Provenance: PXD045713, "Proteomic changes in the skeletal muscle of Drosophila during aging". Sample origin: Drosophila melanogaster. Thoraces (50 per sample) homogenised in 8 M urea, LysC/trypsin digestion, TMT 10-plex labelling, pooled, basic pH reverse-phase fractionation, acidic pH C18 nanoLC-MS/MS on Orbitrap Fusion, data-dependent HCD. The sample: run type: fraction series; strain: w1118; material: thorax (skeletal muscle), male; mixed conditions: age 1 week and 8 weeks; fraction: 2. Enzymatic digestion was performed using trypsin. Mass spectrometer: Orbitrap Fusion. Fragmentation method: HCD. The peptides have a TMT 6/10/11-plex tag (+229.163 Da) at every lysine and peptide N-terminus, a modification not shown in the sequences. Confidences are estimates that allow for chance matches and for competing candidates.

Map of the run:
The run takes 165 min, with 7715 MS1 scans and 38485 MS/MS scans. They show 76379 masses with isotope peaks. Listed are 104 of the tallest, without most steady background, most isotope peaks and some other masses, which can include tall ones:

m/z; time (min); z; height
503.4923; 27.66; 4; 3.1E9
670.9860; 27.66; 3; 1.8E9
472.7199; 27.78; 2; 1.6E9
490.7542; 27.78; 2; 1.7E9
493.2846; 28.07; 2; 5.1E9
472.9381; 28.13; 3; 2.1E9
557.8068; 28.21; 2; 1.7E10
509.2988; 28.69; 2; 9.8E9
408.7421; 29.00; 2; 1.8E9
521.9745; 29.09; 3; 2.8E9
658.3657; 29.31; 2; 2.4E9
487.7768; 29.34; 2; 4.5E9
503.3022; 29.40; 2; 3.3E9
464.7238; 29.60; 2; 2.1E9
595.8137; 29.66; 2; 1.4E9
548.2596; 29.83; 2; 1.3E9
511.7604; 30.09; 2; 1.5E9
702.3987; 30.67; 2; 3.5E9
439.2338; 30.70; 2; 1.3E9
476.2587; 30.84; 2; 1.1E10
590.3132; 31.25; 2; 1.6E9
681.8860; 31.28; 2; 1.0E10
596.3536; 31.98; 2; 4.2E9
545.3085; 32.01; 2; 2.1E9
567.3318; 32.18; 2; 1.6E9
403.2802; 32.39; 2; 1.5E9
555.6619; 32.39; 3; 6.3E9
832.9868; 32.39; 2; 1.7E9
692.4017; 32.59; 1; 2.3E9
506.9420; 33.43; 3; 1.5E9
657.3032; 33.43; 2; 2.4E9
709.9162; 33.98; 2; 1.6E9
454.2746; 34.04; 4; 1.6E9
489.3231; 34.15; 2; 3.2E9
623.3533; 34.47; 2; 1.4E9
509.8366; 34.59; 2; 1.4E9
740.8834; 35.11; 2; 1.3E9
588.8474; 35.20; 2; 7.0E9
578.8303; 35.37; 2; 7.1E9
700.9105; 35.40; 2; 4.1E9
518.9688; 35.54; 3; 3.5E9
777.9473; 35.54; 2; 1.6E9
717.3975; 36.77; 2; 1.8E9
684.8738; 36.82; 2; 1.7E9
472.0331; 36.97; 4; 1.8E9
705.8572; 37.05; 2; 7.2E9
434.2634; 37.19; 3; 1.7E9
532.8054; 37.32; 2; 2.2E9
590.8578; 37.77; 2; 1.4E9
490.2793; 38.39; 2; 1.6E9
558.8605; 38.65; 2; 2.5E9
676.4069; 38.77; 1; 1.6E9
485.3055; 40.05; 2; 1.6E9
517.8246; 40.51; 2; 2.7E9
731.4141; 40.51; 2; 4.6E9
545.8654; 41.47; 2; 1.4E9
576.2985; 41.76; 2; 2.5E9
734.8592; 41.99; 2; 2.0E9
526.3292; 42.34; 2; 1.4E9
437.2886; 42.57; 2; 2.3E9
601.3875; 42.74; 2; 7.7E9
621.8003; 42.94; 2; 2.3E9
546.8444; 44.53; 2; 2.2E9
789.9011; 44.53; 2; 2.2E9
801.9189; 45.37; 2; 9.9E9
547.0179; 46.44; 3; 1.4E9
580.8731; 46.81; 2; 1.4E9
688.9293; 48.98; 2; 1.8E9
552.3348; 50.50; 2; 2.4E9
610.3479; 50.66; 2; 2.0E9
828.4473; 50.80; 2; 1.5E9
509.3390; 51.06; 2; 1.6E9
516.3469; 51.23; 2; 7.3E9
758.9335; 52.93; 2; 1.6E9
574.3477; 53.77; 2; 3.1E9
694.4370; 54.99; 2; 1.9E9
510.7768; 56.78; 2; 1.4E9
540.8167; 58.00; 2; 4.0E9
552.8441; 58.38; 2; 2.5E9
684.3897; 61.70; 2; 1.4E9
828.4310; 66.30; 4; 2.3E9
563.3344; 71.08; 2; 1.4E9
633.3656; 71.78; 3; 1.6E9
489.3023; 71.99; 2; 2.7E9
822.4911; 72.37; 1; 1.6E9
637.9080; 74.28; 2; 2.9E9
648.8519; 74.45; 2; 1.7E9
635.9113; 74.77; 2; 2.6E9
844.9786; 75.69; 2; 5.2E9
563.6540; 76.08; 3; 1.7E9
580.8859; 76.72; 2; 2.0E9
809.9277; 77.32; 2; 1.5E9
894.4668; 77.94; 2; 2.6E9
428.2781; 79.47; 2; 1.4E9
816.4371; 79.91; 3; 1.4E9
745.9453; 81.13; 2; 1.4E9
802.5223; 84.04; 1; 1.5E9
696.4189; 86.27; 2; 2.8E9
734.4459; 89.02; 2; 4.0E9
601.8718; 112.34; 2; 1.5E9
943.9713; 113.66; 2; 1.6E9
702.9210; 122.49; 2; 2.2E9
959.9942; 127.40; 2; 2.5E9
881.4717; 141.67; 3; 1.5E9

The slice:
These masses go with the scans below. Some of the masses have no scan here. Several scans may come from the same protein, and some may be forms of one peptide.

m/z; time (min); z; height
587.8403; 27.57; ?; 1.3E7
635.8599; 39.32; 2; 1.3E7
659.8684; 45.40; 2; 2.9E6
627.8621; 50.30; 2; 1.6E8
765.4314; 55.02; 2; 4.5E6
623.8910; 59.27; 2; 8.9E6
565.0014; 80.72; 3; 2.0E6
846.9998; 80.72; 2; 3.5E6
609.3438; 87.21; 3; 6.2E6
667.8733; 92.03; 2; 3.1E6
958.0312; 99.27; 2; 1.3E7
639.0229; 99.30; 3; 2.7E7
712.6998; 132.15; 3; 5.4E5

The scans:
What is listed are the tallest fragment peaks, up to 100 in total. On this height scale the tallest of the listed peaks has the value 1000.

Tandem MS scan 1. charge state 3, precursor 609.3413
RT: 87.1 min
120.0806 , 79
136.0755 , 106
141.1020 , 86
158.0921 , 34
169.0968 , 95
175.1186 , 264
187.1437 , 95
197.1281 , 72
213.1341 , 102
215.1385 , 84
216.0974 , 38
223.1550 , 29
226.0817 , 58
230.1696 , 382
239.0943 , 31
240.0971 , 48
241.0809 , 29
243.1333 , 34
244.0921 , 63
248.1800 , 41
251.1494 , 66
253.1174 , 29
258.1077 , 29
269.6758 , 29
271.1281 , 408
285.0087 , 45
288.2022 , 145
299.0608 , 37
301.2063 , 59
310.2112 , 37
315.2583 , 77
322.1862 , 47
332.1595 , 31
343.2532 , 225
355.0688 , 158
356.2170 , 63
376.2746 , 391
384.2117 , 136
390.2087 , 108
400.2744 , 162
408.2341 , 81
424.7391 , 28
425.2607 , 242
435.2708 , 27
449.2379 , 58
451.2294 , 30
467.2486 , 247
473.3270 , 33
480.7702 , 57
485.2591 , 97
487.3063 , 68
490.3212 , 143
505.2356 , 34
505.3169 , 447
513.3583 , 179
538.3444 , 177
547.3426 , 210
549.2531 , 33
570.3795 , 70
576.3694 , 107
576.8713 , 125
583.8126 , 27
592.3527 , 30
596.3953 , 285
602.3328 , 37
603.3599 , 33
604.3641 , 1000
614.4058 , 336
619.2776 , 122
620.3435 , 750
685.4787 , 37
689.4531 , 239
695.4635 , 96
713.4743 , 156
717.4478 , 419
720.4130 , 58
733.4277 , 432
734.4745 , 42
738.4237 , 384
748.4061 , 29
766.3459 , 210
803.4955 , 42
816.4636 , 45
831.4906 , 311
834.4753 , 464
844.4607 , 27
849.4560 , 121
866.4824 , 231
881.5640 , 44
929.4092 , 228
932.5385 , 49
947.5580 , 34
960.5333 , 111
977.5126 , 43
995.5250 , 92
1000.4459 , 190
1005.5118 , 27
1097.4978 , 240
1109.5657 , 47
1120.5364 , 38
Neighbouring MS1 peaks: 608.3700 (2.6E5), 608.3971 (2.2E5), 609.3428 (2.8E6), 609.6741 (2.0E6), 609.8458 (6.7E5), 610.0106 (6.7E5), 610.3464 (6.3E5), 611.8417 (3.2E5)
Possible peptides:
- LFGGLNEQEALHLR: high
Source protein: Thawb (thw, Q9VI80)
Annotation: 604.36 is b4+ | 717.45 is b5+ | 738.42 is y6+ | 230.17 is intact tag | 831.49 is b6+ | 175.12 is y1+ | 425.26 is y3+ | 689.45 is a5+ | 866.48 is y7+ | 343.25 is b1+ | 547.34 is b3+ | 538.34 is y4+ | 288.20 is y2+ | 490.32 is b2+ | 849.46 is y7-NH3+ | 960.53 is b7+ | 576.37 is a4+ | 213.13 is y3++ | 995.53 is y8+ | 408.23 is y3-NH3+ | 120.08 is imm. F | 315.26 is a1+ | 720.41 is y6-H2O+ | 932.54 is a7+ | 322.19 is int. ALH | 1109.57 is y9+ | 977.51 is y8-H2O+ | 803.50 is a6+ | 158.09 is y1-NH3+ | 451.23 is int. EALH | 592.35 is y5-NH3+ | 269.68 is y4++ | 424.74 is y7-H2O++ | 435.27 is int. ALHL

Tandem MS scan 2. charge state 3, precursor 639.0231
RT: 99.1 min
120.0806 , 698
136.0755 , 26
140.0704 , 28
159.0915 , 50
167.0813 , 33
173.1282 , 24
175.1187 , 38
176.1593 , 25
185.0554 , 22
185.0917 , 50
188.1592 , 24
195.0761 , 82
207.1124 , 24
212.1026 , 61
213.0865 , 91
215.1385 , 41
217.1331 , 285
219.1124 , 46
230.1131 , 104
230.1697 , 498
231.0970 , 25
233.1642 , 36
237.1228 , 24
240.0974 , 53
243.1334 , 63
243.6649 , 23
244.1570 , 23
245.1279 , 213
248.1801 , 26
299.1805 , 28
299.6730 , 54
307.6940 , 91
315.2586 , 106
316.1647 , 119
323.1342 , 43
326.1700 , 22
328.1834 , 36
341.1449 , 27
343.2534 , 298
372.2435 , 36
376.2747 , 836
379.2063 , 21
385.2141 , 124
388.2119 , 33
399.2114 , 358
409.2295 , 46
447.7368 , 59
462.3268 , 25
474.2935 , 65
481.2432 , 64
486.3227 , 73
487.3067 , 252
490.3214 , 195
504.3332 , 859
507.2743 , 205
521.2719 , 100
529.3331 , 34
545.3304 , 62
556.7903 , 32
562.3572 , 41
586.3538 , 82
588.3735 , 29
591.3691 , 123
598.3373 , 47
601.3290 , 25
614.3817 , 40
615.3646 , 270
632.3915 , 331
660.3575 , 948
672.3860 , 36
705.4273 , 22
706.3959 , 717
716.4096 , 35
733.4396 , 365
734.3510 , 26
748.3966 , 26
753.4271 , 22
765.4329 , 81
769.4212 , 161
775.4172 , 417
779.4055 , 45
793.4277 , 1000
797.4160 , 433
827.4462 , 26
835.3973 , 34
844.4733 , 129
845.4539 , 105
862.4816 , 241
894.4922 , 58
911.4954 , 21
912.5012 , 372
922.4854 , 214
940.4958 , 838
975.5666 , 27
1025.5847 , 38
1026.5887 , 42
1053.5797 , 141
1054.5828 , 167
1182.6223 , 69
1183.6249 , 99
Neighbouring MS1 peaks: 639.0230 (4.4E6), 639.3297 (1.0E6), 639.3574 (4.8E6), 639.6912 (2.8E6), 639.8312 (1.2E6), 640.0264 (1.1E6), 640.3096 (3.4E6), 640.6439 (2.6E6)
Possible peptides:
- LFTDSFIETQQK: high
Source protein: Serine protease inhibitor 27A (Spn27A, Q9V3N1)
Annotation: 793.43 is b5+ | 504.33 is y2+ | 940.50 is b6+ | 376.27 is y1+ | 706.40 is b4+ | 120.08 is imm. F | 230.17 is intact tag | 775.42 is b5-H2O+ | 912.50 is a6+ | 733.44 is y4+ | 632.39 is y3+ | 343.25 is b1+ | 615.36 is y3-NH3+ | 487.31 is y2-NH3+ | 862.48 is y5+ | 922.49 is b6-H2O+ | 490.32 is b2+ | 1054.58 is b7+ isotope | 1053.58 is b7+ | 844.47 is y5-H2O+ | 591.37 is b3+ | 315.26 is a1+ | 845.45 is y5-NH3+ | 230.11 is int. TQ | 1183.62 is b8+ isotope | 213.09 is int. ET-H2O | 765.43 is a5+ | 486.32 is y2-H2O+ | 1182.62 is b8+ | 243.13 is int. IE | 212.10 is int. TQ-H2O | 1026.59 is a7+ isotope | 215.14 is int. IE-CO | 614.38 is y3-H2O+ | 1025.58 is a7+ | 716.41 is y4-NH3+ | 975.57 is y6+ | 231.10 is int. ET | 462.33 is a2+ | 244.16 is y2-NH3++

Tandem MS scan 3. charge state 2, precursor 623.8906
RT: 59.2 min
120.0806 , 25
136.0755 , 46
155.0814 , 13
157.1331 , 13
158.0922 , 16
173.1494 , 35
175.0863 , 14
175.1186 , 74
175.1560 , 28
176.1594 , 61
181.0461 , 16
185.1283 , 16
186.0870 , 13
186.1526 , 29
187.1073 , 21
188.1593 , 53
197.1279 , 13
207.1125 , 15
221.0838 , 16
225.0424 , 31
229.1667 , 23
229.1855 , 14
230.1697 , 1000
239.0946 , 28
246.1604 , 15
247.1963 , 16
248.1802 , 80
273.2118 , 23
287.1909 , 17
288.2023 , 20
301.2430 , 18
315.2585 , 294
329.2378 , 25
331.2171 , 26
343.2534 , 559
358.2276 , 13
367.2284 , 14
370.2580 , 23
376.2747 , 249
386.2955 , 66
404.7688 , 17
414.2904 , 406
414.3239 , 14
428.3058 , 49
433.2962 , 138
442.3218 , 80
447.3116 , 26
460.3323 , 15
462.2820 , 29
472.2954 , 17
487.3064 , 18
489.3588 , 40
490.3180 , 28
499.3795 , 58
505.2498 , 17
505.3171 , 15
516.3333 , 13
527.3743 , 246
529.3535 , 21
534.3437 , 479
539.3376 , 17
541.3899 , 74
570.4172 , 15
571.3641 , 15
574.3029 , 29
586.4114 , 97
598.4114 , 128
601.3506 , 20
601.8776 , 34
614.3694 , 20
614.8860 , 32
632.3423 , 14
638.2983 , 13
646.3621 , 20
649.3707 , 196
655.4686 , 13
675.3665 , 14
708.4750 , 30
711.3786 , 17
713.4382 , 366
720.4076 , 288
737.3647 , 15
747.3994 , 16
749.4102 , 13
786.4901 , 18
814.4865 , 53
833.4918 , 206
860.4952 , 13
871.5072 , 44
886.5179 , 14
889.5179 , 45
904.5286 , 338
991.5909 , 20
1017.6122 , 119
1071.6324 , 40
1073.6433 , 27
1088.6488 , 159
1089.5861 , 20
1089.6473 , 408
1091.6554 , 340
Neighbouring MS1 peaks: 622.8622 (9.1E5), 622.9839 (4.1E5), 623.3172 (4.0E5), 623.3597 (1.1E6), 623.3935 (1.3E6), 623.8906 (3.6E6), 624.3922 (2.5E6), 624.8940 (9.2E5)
Possible peptides:
- LALADTGK: high
Source protein: Atlastin (atl, Q9VC57)
Annotation: 230.17 is intact tag | 343.25 is b1+ | 534.34 is y3+ | 414.29 is b2+ | 713.44 is b5+ | 904.53 is y7+ | 315.26 is a1+ | 720.41 is y5+ | 376.27 is y1+ | 527.37 is b3+ | 833.49 is y6+ | 649.37 is y4+ | 433.30 is y2+ | 598.41 is b4+ | 386.30 is a2+ | 499.38 is a3+ | 814.49 is b6+ | 871.51 is b7+ | 614.89 is parent-H2O++ | 786.49 is a6+ | 185.13 is int. AL | 570.42 is a4+ | 632.34 is y4-NH3+ | 886.52 is y7-H2O+ | 157.13 is int. AL-CO | 516.33 is y3-H2O+

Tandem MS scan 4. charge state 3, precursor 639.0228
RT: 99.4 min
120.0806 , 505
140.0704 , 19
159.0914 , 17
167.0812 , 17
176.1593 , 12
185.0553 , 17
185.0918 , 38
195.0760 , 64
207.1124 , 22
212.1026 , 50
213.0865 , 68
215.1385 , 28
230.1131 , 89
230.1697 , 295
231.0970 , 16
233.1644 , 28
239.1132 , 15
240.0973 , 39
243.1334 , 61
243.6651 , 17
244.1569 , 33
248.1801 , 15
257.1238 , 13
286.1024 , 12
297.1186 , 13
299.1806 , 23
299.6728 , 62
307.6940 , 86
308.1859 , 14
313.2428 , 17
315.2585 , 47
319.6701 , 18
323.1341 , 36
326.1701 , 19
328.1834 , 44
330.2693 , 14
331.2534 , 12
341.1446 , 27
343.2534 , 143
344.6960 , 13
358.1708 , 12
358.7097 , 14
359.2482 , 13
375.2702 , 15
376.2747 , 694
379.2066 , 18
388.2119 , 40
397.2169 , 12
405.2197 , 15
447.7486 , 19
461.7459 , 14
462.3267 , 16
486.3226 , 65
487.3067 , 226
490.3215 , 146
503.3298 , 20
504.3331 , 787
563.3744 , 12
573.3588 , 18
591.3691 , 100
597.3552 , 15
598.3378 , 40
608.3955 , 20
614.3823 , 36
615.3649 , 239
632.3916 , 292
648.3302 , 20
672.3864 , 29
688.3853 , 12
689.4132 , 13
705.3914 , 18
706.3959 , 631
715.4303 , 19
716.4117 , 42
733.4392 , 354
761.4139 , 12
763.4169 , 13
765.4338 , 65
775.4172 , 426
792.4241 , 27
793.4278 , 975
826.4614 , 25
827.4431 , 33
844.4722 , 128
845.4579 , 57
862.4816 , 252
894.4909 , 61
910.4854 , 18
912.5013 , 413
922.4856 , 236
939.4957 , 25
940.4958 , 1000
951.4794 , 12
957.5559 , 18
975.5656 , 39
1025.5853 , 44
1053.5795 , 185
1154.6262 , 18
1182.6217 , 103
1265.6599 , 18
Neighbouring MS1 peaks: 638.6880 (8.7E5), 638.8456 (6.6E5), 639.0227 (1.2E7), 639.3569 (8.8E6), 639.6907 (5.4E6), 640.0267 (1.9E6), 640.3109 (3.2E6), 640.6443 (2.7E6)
The same precursor as scan 2 and at about the same time. Shared peaks include scan 2's b7+, b8+, y1+, y2+, y3+, y4+, y5+ and y6+.
Possible peptides:
- LFTDSFIETQQK: high
Source protein: Serine protease inhibitor 27A (Spn27A, Q9V3N1)
Annotation: 940.50 is b6+ | 793.43 is b5+ | 504.33 is y2+ | 376.27 is y1+ | 706.40 is b4+ | 120.08 is imm. F | 775.42 is b5-H2O+ | 912.50 is a6+ | 733.44 is y4+ | 230.17 is intact tag | 632.39 is y3+ | 862.48 is y5+ | 615.36 is y3-NH3+ | 922.49 is b6-H2O+ | 487.31 is y2-NH3+ | 1053.58 is b7+ | 490.32 is b2+ | 343.25 is b1+ | 844.47 is y5-H2O+ | 1182.62 is b8+ | 591.37 is b3+ | 230.11 is int. TQ | 213.09 is int. ET-H2O | 486.32 is y2-H2O+ | 765.43 is a5+ | 243.13 is int. IE | 845.46 is y5-NH3+ | 212.10 is int. TQ-H2O | 315.26 is a1+ | 1025.59 is a7+ | 716.41 is y4-NH3+ | 975.57 is y6+ | 614.38 is y3-H2O+ | 244.16 is y2-NH3++ | 215.14 is int. IE-CO | 715.43 is y4-H2O+ | 957.56 is y6-H2O+ | 573.36 is b3-H2O+ | 1265.66 is b9-H2O+ | 1154.63 is a8+ | 462.33 is a2+ | 231.10 is int. ET | 358.71 is y4-NH3++ | 308.19 is y3-NH3++ | 359.25 is y1-NH3+ | 257.12 is int. QQ | 688.39 is b4-H2O+ | 358.17 is int. TQQ | 563.37 is a3+

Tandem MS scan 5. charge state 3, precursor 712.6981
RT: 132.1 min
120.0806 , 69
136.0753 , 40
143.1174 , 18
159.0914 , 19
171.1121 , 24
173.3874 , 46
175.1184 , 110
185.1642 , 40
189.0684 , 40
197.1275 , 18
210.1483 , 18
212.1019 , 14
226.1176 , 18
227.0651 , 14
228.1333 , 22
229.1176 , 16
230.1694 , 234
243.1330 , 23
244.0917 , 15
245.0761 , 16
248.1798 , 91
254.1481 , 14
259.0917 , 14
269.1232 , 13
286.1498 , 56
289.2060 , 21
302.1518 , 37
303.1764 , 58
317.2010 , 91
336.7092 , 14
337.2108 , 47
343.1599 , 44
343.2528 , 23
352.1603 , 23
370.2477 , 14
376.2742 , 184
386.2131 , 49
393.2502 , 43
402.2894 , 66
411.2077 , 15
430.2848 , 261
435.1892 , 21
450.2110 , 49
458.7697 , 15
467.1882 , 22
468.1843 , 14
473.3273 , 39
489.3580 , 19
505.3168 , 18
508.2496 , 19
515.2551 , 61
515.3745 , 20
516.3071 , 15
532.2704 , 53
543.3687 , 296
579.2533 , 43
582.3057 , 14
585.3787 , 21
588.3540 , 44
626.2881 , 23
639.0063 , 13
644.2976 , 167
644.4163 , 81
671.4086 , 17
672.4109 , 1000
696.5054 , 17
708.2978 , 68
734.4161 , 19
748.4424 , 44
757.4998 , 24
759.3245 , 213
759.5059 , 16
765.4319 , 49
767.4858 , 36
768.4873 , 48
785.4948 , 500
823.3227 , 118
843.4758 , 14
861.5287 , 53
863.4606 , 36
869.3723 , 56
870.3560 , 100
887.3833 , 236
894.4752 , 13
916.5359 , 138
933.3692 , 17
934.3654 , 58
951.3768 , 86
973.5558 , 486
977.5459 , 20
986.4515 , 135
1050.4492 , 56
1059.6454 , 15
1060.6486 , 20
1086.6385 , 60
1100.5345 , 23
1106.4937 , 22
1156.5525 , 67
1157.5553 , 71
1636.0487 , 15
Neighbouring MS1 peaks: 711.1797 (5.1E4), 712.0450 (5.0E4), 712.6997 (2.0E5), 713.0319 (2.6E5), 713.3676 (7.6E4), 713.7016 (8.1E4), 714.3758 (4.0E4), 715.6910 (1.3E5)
Possible peptides:
- SIIEIMGLVQDEEM(ox)QR: high
Source protein: GH16847p (Tbc1d8-9, Q9VP46)
Annotation: 672.41 is b4+ | 785.49 is b5+ | 973.56 is b7+ | 543.37 is b3+ | 430.28 is b2+ | 887.38 is y7-CH4SO+ | 230.17 is intact tag | 759.32 is y6-CH4SO+ | 644.30 is y5-CH4SO+ | 916.54 is b6+ | 986.45 is y8-CH4SO+ | 823.32 is y6+ | 175.12 is y1+ | 317.20 is b1+ | 951.38 is y7+ | 644.42 is a4+ | 1157.56 is y10-CH4SO+ isotope | 708.30 is y5+ | 1156.55 is y10-CH4SO+ | 402.29 is a2+ | 515.26 is y4-CH4SO+ | 1086.64 is b8+ | 303.18 is y2+ | 1050.45 is y8+ | 286.15 is y2-NH3+ | 450.21 is y3+ | 386.21 is y3-CH4SO+ | 343.16 is int. VQD | 579.25 is y4+ | 189.07 is int. MG | 302.15 is int. IMG | 767.49 is b5-H2O+ | 171.11 is int. GL | 757.50 is a5+ | 243.13 is int. IE | 467.19 is y7-H2O++ | 228.13 is int. VQ | 289.21 is a1+ | 515.37 is a3+ | 143.12 is int. GL-CO | 933.37 is y7-H2O+ | 245.08 is int. DE | 244.09 is int. QD | 259.09 is int. EE | 227.07 is int. DE-H2O

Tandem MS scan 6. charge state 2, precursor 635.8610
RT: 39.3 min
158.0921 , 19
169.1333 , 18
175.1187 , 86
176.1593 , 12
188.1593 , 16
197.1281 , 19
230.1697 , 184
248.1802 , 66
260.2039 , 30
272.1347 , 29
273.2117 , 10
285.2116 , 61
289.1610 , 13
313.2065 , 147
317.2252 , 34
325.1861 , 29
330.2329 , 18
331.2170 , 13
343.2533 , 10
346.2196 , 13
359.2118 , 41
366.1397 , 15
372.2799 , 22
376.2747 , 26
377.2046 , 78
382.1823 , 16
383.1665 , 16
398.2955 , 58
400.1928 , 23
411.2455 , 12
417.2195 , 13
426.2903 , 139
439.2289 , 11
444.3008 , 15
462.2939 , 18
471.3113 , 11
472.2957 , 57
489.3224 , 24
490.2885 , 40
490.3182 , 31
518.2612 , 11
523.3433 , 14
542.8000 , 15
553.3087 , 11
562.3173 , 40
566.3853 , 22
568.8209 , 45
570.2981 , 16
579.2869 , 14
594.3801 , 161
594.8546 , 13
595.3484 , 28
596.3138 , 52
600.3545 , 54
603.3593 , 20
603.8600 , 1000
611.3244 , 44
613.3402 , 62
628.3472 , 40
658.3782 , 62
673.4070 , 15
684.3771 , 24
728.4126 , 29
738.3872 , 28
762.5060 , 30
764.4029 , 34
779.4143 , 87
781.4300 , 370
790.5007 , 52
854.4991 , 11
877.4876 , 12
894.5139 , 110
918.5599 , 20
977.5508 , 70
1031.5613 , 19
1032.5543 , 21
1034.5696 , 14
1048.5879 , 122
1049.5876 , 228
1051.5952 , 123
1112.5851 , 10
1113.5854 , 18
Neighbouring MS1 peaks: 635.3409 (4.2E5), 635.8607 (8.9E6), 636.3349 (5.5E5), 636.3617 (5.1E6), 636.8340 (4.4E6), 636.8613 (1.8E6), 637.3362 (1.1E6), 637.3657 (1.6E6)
Possible peptides:
- M(ox)LPAPVQNR: high
Source protein: Nucleosome assembly protein NAP-1 (Nap1, Q24150)
Annotation: 603.86 is parent-CH4SO++ | 781.43 is y7+ | 230.17 is intact tag | 594.38 is b4-CH4SO+ | 426.29 is b2-CH4SO+ | 894.51 is y8+ | 175.12 is y1+ | 377.20 is b1+ | 658.38 is b4+ | 613.34 is y5+ | 790.50 is b6-CH4SO+ | 596.31 is y5-NH3+ | 490.29 is b2+ | 764.40 is y7-NH3+ | 272.13 is y2-NH3+ | 325.19 is int. PVQ | 684.38 is y6+ | 400.19 is y3-NH3+ | 918.56 is b7-CH4SO+ | 158.09 is y1-NH3+ | 462.29 is a2+ | 523.34 is b3-CH4SO+ | 417.22 is y3+ | 289.16 is y2+ | 877.49 is y8-NH3+ | 854.50 is b6+ | 439.23 is int. PVQN

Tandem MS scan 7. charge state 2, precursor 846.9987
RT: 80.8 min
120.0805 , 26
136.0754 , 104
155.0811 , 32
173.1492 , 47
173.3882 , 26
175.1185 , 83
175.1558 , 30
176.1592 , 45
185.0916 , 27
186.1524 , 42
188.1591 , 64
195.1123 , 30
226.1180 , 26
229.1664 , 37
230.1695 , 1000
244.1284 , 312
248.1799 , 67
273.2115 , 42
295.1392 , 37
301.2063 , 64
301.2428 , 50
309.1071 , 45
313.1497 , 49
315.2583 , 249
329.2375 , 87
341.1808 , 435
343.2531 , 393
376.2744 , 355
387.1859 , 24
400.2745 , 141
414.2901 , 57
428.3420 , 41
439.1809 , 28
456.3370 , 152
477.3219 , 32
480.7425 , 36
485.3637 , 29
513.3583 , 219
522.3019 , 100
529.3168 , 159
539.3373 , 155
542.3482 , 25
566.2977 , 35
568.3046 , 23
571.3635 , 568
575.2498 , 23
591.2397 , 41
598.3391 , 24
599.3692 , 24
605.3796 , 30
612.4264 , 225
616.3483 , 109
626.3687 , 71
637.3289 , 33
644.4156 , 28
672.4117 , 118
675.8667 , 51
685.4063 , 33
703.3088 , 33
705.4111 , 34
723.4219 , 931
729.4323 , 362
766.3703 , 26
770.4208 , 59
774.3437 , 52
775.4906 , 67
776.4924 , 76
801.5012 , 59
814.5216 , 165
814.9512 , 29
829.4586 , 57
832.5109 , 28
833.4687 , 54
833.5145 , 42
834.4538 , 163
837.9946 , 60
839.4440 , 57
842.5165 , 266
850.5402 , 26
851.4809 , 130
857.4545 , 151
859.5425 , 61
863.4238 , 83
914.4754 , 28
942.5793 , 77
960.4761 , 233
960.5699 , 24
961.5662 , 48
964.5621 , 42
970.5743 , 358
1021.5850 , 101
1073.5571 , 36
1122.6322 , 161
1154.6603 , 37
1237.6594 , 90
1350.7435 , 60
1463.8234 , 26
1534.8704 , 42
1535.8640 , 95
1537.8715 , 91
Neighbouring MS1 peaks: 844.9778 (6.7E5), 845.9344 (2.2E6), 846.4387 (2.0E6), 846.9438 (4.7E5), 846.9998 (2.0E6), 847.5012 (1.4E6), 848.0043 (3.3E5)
Possible peptides:
- LLDTGIQPSYK: high
Source protein: Uncharacterized protein, isoform B (CG32543, M9PHI8)
Annotation: 230.17 is intact tag | 723.42 is y4+ | 571.36 is b3+ | 343.25 is b1+ | 729.43 is b5+ | 970.57 is b7+ | 376.27 is y1+ | 842.52 is b6+ | 315.26 is a1+ | 814.52 is a6+ | 834.45 is y5-NH3+ | 1122.63 is y8+ | 539.34 is y2+ | 456.34 is b2+ | 851.48 is y5+ | 672.41 is b4+ | 136.08 is imm. Y | 1021.59 is y7+ | 1237.66 is y9+ | 942.58 is a7+ | 626.37 is y3+ | 1350.74 is y10+ | 837.99 is parent-H2O++ | 833.47 is y5-H2O+ | 313.15 is int. QPS | 964.56 is y6+ | 428.34 is a2+ | 1154.66 is b9+ | 295.14 is int. QPS-H2O | 705.41 is y4-H2O+ | 644.42 is a4+ | 185.09 is int. PS | 226.12 is int. QP | 387.19 is int. LDTG

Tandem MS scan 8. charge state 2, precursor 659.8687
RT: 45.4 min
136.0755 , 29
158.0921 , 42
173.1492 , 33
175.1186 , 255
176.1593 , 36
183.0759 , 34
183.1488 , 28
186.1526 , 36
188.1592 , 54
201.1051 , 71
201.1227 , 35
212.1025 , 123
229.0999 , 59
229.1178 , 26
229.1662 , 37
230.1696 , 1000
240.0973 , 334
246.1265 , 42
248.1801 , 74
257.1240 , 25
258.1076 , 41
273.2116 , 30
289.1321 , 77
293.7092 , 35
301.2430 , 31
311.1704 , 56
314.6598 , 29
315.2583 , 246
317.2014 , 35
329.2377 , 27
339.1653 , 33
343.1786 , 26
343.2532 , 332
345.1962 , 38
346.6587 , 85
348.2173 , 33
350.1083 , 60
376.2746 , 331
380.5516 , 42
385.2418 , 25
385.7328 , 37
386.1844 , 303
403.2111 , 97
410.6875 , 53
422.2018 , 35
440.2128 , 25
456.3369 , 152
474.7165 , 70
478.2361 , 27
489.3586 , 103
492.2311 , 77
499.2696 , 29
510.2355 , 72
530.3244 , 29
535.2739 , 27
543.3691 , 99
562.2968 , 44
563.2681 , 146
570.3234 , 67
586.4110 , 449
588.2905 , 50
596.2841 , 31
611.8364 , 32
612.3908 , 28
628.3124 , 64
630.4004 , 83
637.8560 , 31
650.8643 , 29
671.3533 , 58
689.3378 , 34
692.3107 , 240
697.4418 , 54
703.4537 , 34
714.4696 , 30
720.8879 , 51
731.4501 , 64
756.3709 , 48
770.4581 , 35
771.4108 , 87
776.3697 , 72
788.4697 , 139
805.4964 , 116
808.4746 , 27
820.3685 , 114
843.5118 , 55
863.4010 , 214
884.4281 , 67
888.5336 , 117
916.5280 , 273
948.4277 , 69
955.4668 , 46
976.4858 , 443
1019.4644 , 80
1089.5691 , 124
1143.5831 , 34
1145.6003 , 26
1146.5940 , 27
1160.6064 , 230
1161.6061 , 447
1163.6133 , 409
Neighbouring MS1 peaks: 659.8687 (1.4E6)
Possible peptides:
- ILSSTGQPMR: high
Source protein: Uncharacterized protein, isoform B (CG32543, M9PHI8)
Annotation: 230.17 is intact tag | 976.49 is y9+ | 343.25 is b1+ | 386.18 is y3-NH3+ | 916.53 is b7+ | 175.12 is y1+ | 315.26 is a1+ | 863.40 is y8+ | 456.34 is b2+ | 788.47 is b6+ | 888.53 is a7+ | 543.37 is b3+ | 403.21 is y3+ | 630.40 is b4+ | 289.13 is y2-NH3+ | 776.37 is y7+ | 731.45 is b5+ | 588.29 is y5+ | 158.09 is y1-NH3+ | 770.46 is b6-H2O+ | 689.34 is y6+ | 703.45 is a5+ | 650.86 is parent-H2O++ | 612.39 is b4-H2O+

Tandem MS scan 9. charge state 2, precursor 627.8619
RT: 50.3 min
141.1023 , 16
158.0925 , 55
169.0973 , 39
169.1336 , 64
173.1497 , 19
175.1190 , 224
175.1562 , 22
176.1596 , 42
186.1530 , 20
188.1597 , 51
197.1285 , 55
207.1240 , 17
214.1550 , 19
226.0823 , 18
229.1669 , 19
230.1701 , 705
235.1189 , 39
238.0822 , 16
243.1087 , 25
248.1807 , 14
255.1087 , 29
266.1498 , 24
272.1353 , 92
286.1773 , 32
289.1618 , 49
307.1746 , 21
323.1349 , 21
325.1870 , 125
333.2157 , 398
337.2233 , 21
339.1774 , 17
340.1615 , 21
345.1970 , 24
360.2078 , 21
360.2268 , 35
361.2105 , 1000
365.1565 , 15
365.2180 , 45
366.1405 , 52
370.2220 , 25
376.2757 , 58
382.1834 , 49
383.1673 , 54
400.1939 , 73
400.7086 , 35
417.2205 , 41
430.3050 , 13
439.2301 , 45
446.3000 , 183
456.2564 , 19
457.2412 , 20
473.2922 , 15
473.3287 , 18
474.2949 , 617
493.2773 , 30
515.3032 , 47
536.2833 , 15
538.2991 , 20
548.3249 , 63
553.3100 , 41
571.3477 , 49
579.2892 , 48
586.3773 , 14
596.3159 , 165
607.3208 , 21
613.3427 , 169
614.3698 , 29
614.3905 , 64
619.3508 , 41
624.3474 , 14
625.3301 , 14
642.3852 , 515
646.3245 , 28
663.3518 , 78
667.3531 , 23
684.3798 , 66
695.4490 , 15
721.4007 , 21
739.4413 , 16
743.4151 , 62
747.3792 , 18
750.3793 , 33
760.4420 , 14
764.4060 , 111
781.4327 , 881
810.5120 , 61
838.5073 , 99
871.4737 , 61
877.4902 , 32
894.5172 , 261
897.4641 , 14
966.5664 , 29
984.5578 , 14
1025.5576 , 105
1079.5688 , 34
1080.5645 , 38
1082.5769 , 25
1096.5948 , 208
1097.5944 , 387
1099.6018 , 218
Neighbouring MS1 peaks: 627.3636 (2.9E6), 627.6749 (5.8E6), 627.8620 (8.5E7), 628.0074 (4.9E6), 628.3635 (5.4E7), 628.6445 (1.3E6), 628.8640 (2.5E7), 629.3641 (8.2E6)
Compared with scan 6, this peptide measures about 16.00 Da lighter. Recurring here: that scan's y1+, y2+, y3+, y5+, y6+, y7+ and y8+. Shifted by that mass: scan 6's b1+ to 361.21, b2+ to 474.29, b4+ to 642.39, b6+ to 838.51.
Possible peptides:
- MLPAPVQNR: high
Source protein: Nucleosome assembly protein NAP-1 (Nap1, Q24150)
Annotation: 361.21 is b1+ | 781.43 is y7+ | 230.17 is intact tag | 474.29 is b2+ | 642.39 is b4+ | 333.22 is a1+ | 894.52 is y8+ | 175.12 is y1+ | 446.30 is a2+ | 613.34 is y5+ | 596.32 is y5-NH3+ | 325.19 is int. PVQ | 764.41 is y7-NH3+ | 838.51 is b6+ | 272.14 is y2-NH3+ | 400.19 is y3-NH3+ | 684.38 is y6+ | 169.13 is int. PV-CO | 614.39 is a4+ | 810.51 is a6+ | 158.09 is y1-NH3+ | 197.13 is int. PV | 289.16 is y2+ | 571.35 is b3+ | 439.23 is int. PVQN | 365.22 is int. PAPV | 417.22 is y3+ | 619.35 is parent-NH3++ | 169.10 is int. PA | 877.49 is y8-NH3+ | 493.28 is int. PAPVQ | 966.57 is b7+ | 243.11 is int. QN | 266.15 is int. PAP | 667.35 is y6-NH3+ | 307.17 is y5++ | 607.32 is int. PAPVQN | 141.10 is int. PA-CO | 739.44 is b5+

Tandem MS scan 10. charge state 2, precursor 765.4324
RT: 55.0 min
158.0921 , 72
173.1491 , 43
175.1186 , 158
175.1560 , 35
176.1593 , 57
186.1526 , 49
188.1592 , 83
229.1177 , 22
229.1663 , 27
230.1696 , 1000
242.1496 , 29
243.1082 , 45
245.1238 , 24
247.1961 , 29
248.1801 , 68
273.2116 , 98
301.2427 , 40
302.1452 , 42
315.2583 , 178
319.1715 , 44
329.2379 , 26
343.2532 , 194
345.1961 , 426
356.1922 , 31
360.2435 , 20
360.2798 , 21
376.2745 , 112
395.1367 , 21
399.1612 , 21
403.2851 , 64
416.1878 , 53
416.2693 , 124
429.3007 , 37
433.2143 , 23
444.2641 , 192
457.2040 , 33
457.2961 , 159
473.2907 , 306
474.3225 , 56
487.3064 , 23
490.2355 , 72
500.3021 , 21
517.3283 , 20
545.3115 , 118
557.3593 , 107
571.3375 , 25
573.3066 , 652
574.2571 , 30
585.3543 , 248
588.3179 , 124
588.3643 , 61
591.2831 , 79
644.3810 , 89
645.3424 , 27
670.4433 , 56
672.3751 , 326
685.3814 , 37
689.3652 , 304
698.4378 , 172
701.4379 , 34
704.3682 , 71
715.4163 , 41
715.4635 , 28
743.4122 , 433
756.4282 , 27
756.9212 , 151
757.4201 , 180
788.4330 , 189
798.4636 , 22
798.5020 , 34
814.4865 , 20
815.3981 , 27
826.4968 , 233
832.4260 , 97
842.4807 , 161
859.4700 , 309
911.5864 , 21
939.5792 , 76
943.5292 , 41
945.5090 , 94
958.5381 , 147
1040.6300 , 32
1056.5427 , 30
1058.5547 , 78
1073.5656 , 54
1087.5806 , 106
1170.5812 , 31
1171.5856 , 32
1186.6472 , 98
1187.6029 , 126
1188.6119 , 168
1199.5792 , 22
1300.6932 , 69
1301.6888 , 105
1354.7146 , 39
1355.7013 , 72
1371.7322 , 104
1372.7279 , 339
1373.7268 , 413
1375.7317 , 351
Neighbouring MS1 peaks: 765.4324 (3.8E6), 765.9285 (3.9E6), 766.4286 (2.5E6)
Possible peptides:
- LNQLQLTGNGSR: high
Source protein: HLH106 (SREBP, Q24146)
Annotation: 230.17 is intact tag | 585.35 is b3+ | 826.50 is b5+ | 343.25 is b1+ | 757.42 is parent-NH3++ isotope | 315.26 is a1+ | 698.44 is b4+ | 1188.61 is y11+ isotope | 457.30 is b2+ | 175.12 is y1+ | 756.92 is parent-NH3++ | 1187.60 is y11+ | 557.36 is a3+ | 832.43 is y8+ | 945.51 is y9+ | 591.28 is y6+ | 939.58 is b6+ | 158.09 is y1-NH3+ | 490.24 is y5+ | 704.37 is y7+ | 670.44 is a4+ | 1073.57 is y10+ | 416.19 is y4-NH3+ | 319.17 is y3+ | 302.15 is y3-NH3+ | 429.30 is a2+ | 798.50 is a5+ | 1171.59 is y11-NH3+ isotope | 1040.63 is b7+ | 356.19 is int. NQL | 1170.58 is y11-NH3+ | 574.26 is y6-NH3+ | 1056.54 is y10-NH3+ | 756.43 is parent-H2O++ | 815.40 is y8-NH3+ | 245.12 is y2-NH3+ | 433.21 is y4+ | 911.59 is a6+

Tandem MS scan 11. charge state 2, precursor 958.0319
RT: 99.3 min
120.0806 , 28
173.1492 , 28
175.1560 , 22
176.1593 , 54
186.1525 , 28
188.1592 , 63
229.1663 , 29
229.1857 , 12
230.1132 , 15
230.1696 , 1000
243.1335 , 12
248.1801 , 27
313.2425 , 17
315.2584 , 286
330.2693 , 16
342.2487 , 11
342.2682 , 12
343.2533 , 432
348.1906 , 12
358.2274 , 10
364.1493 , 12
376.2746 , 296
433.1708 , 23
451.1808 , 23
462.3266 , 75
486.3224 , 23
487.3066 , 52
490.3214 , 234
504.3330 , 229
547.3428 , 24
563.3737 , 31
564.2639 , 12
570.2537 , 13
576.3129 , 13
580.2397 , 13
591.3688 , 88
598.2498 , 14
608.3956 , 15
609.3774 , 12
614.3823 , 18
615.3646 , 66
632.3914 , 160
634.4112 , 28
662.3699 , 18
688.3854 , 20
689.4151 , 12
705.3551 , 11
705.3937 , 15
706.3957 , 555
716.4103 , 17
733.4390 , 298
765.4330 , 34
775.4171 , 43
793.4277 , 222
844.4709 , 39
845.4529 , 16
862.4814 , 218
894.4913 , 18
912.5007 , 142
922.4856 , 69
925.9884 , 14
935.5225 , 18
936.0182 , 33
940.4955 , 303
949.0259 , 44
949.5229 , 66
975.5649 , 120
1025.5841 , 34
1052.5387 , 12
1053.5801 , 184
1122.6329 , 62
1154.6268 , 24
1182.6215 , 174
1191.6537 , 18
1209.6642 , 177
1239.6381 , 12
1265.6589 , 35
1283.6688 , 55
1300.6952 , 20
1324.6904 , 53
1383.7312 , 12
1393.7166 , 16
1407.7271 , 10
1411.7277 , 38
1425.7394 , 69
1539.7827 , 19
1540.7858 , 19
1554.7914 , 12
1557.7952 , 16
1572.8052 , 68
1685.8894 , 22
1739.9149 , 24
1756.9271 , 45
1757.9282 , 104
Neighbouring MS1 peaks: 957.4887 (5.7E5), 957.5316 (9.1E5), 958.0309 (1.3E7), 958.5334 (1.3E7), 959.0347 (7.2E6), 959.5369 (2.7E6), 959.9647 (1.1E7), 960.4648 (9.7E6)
The same neutral mass as scan 2, in a different charge state and at about the same time. The peaks in common include that scan's b7+, b8+, y1+, y2+, y3+, y4+, y5+ and y6+.
Possible peptides:
- LFTDSFIETQQK: high
Source protein: Serine protease inhibitor 27A (Spn27A, Q9V3N1)
Annotation: 230.17 is intact tag | 706.40 is b4+ | 343.25 is b1+ | 940.50 is b6+ | 733.44 is y4+ | 376.27 is y1+ | 315.26 is a1+ | 490.32 is b2+ | 504.33 is y2+ | 793.43 is b5+ | 862.48 is y5+ | 1053.58 is b7+ | 1209.66 is y8+ | 1182.62 is b8+ | 632.39 is y3+ | 912.50 is a6+ | 975.56 is y6+ | 591.37 is b3+ | 462.33 is a2+ | 922.49 is b6-H2O+ | 1425.74 is y10+ | 1572.81 is y11+ | 615.36 is y3-NH3+ | 949.52 is parent-NH3++ | 1122.63 is y7+ | 1283.67 is b9+ | 1324.69 is y9+ | 487.31 is y2-NH3+ | 949.03 is parent-H2O++ | 775.42 is b5-H2O+ | 844.47 is y5-H2O+ | 1411.73 is b10+ | 1265.66 is b9-H2O+ | 1025.58 is a7+ | 765.43 is a5+ | 563.37 is a3+ | 120.08 is imm. F | 1154.63 is a8+ | 451.18 is int. FTDS | 486.32 is y2-H2O+ | 688.39 is b4-H2O+ | 1540.79 is b11+ isotope | 1539.78 is b11+ | 614.38 is y3-H2O+ | 1191.65 is y8-H2O+ | 716.41 is y4-NH3+ | 1393.72 is b10-H2O+ | 845.45 is y5-NH3+ | 230.11 is int. TQ | 348.19 is int. SFI | 1383.73 is a10+ | 243.13 is int. IE | 364.15 is int. FTD | 1554.79 is y11-H2O+ | 1407.73 is y10-H2O+

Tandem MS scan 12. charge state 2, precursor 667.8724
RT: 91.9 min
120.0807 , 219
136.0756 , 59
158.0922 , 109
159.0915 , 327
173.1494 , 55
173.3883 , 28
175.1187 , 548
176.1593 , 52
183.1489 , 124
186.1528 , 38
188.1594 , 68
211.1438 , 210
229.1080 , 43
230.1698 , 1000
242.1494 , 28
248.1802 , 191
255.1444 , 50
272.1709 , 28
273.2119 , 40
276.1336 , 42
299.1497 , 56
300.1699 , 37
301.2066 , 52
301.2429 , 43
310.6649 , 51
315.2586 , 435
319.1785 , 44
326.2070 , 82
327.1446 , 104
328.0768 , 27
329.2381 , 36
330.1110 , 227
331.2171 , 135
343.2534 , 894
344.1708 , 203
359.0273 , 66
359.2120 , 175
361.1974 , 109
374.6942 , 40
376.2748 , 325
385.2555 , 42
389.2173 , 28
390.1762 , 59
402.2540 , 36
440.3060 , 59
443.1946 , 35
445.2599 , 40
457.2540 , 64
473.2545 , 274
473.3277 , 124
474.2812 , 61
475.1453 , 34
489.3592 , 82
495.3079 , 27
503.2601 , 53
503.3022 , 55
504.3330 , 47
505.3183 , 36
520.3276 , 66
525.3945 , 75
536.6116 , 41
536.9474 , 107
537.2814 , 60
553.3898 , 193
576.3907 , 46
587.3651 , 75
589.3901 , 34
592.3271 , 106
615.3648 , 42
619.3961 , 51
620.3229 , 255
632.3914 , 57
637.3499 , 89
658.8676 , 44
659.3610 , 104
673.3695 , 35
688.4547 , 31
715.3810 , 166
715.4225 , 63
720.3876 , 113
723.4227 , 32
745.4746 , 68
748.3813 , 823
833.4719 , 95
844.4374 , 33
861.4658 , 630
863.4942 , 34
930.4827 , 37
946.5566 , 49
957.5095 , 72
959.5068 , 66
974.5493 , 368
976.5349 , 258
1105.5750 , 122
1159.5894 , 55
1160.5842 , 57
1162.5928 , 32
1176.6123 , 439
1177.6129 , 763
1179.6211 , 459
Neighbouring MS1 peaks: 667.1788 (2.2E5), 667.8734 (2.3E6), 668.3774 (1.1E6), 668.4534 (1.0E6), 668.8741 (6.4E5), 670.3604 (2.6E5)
Possible peptides:
- ENFQLLWR: high
Source protein: GH16847p (Tbc1d8-9, Q9VP46)
Annotation: 230.17 is intact tag | 748.38 is b4+ | 861.47 is b5+ | 175.12 is y1+ | 974.55 is b6+ | 159.09 is imm. W | 473.25 is b2+ | 976.53 is y7+ | 620.32 is b3+ | 120.08 is imm. F | 344.17 is y2-NH3+ | 359.21 is b1+ | 331.22 is a1+ | 720.39 is a4+ | 158.09 is y1-NH3+ | 361.20 is y2+ | 592.33 is a3+ | 659.36 is parent-NH3++ | 833.47 is a5+ | 587.37 is y4+ | 959.51 is y7-NH3+ | 457.25 is y3-NH3+ | 715.42 is y5+ | 474.28 is y3+ | 390.18 is int. NFQ | 503.26 is int. NFQL | 946.56 is a6+ | 658.87 is parent-H2O++ | 445.26 is a2+ | 844.44 is b5-NH3+ | 389.22 is int. FQL
Looks chimeric with: ATTPDIEITTVEDLPR, charge 3, m/z 667.36; its peaks: 272.17 is y2+ | 385.26 is y3+ | 402.25 is b2+ | 503.30 is b3+ | 715.38 is b5+ | 930.48 is y8+ | 957.51 is b7+

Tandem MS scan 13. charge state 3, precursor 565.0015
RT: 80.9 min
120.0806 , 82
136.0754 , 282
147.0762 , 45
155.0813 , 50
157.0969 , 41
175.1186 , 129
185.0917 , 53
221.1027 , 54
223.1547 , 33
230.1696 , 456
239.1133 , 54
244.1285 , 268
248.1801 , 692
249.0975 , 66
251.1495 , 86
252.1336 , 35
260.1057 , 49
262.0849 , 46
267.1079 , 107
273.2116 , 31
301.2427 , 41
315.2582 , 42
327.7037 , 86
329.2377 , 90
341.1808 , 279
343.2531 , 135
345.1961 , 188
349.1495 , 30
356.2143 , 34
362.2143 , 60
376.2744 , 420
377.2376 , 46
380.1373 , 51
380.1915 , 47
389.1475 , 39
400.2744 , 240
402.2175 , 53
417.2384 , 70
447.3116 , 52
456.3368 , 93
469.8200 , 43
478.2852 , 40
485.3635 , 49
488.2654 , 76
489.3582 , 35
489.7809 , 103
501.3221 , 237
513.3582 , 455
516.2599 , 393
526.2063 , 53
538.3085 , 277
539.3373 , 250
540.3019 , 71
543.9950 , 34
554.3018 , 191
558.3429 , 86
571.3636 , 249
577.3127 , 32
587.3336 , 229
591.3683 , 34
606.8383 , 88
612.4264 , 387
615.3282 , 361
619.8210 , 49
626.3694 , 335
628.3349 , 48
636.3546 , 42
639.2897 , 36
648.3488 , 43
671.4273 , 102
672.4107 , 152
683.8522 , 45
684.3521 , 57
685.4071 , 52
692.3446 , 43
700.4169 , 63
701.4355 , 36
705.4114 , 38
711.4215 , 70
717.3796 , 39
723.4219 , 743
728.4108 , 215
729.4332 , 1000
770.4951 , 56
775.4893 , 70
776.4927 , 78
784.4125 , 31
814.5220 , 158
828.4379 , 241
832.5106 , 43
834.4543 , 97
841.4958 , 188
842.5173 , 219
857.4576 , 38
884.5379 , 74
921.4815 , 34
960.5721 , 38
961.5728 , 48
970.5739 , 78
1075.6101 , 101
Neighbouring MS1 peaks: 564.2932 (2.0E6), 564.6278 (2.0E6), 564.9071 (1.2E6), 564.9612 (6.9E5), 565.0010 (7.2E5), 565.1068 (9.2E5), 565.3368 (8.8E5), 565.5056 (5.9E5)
Same neutral mass as scan 7, at another charge and at about the same time. The peaks in common include scan 7's b4+, b5+, b6+, b7+, y1+, y2+, y3+ and y4+.
Possible peptides:
- LLDTGIQPSYK: high
Source protein: Uncharacterized protein, isoform B (CG32543, M9PHI8)
Annotation: 729.43 is b5+ | 723.42 is y4+ | 230.17 is intact tag | 376.27 is y1+ | 626.37 is y3+ | 136.08 is imm. Y | 539.34 is y2+ | 571.36 is b3+ | 842.52 is b6+ | 814.52 is a6+ | 672.41 is b4+ | 343.25 is b1+ | 834.45 is y5-NH3+ | 456.34 is b2+ | 970.57 is b7+ | 711.42 is b5-H2O+ | 417.24 is y5-H2O++ | 362.21 is y4++ | 315.26 is a1+ | 705.41 is y4-H2O+ | 701.44 is a5+

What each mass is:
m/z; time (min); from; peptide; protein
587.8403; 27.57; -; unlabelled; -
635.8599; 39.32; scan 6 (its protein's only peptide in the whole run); M(ox)LPAPVQNR; Nap1 (rests on one peptide)
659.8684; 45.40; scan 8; ILSSTGQPMR; Uncharacterized protein, isoform B (M9PHI8)
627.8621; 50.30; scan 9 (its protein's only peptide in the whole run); MLPAPVQNR; Nap1 (rests on one peptide)
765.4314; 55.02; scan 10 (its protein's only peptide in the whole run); LNQLQLTGNGSR; SREBP (rests on one peptide)
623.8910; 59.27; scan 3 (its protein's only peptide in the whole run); LALADTGK; atl (rests on one peptide)
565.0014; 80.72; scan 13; LLDTGIQPSYK; Uncharacterized protein, isoform B (M9PHI8)
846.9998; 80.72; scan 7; LLDTGIQPSYK; Uncharacterized protein, isoform B (M9PHI8)
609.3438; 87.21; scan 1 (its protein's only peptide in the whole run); LFGGLNEQEALHLR; thw (rests on one peptide)
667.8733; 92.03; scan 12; ENFQLLWR; Tbc1d8-9
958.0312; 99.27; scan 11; LFTDSFIETQQK; Spn27A
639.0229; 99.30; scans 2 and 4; LFTDSFIETQQK; Spn27A
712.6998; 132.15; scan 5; SIIEIMGLVQDEEM(ox)QR; Tbc1d8-9

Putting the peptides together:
- Scans 5 and 12: 2 peptides of GH16847p (Tbc1d8-9, Q9VP46). These scans cover residues 1136-1159 of its 1291 residues.
- Scans 7, 8 and 13: 2 peptides of Uncharacterized protein, isoform B (CG32543, M9PHI8). These scans cover residues 616-626 and 841-850 of its 1280 residues.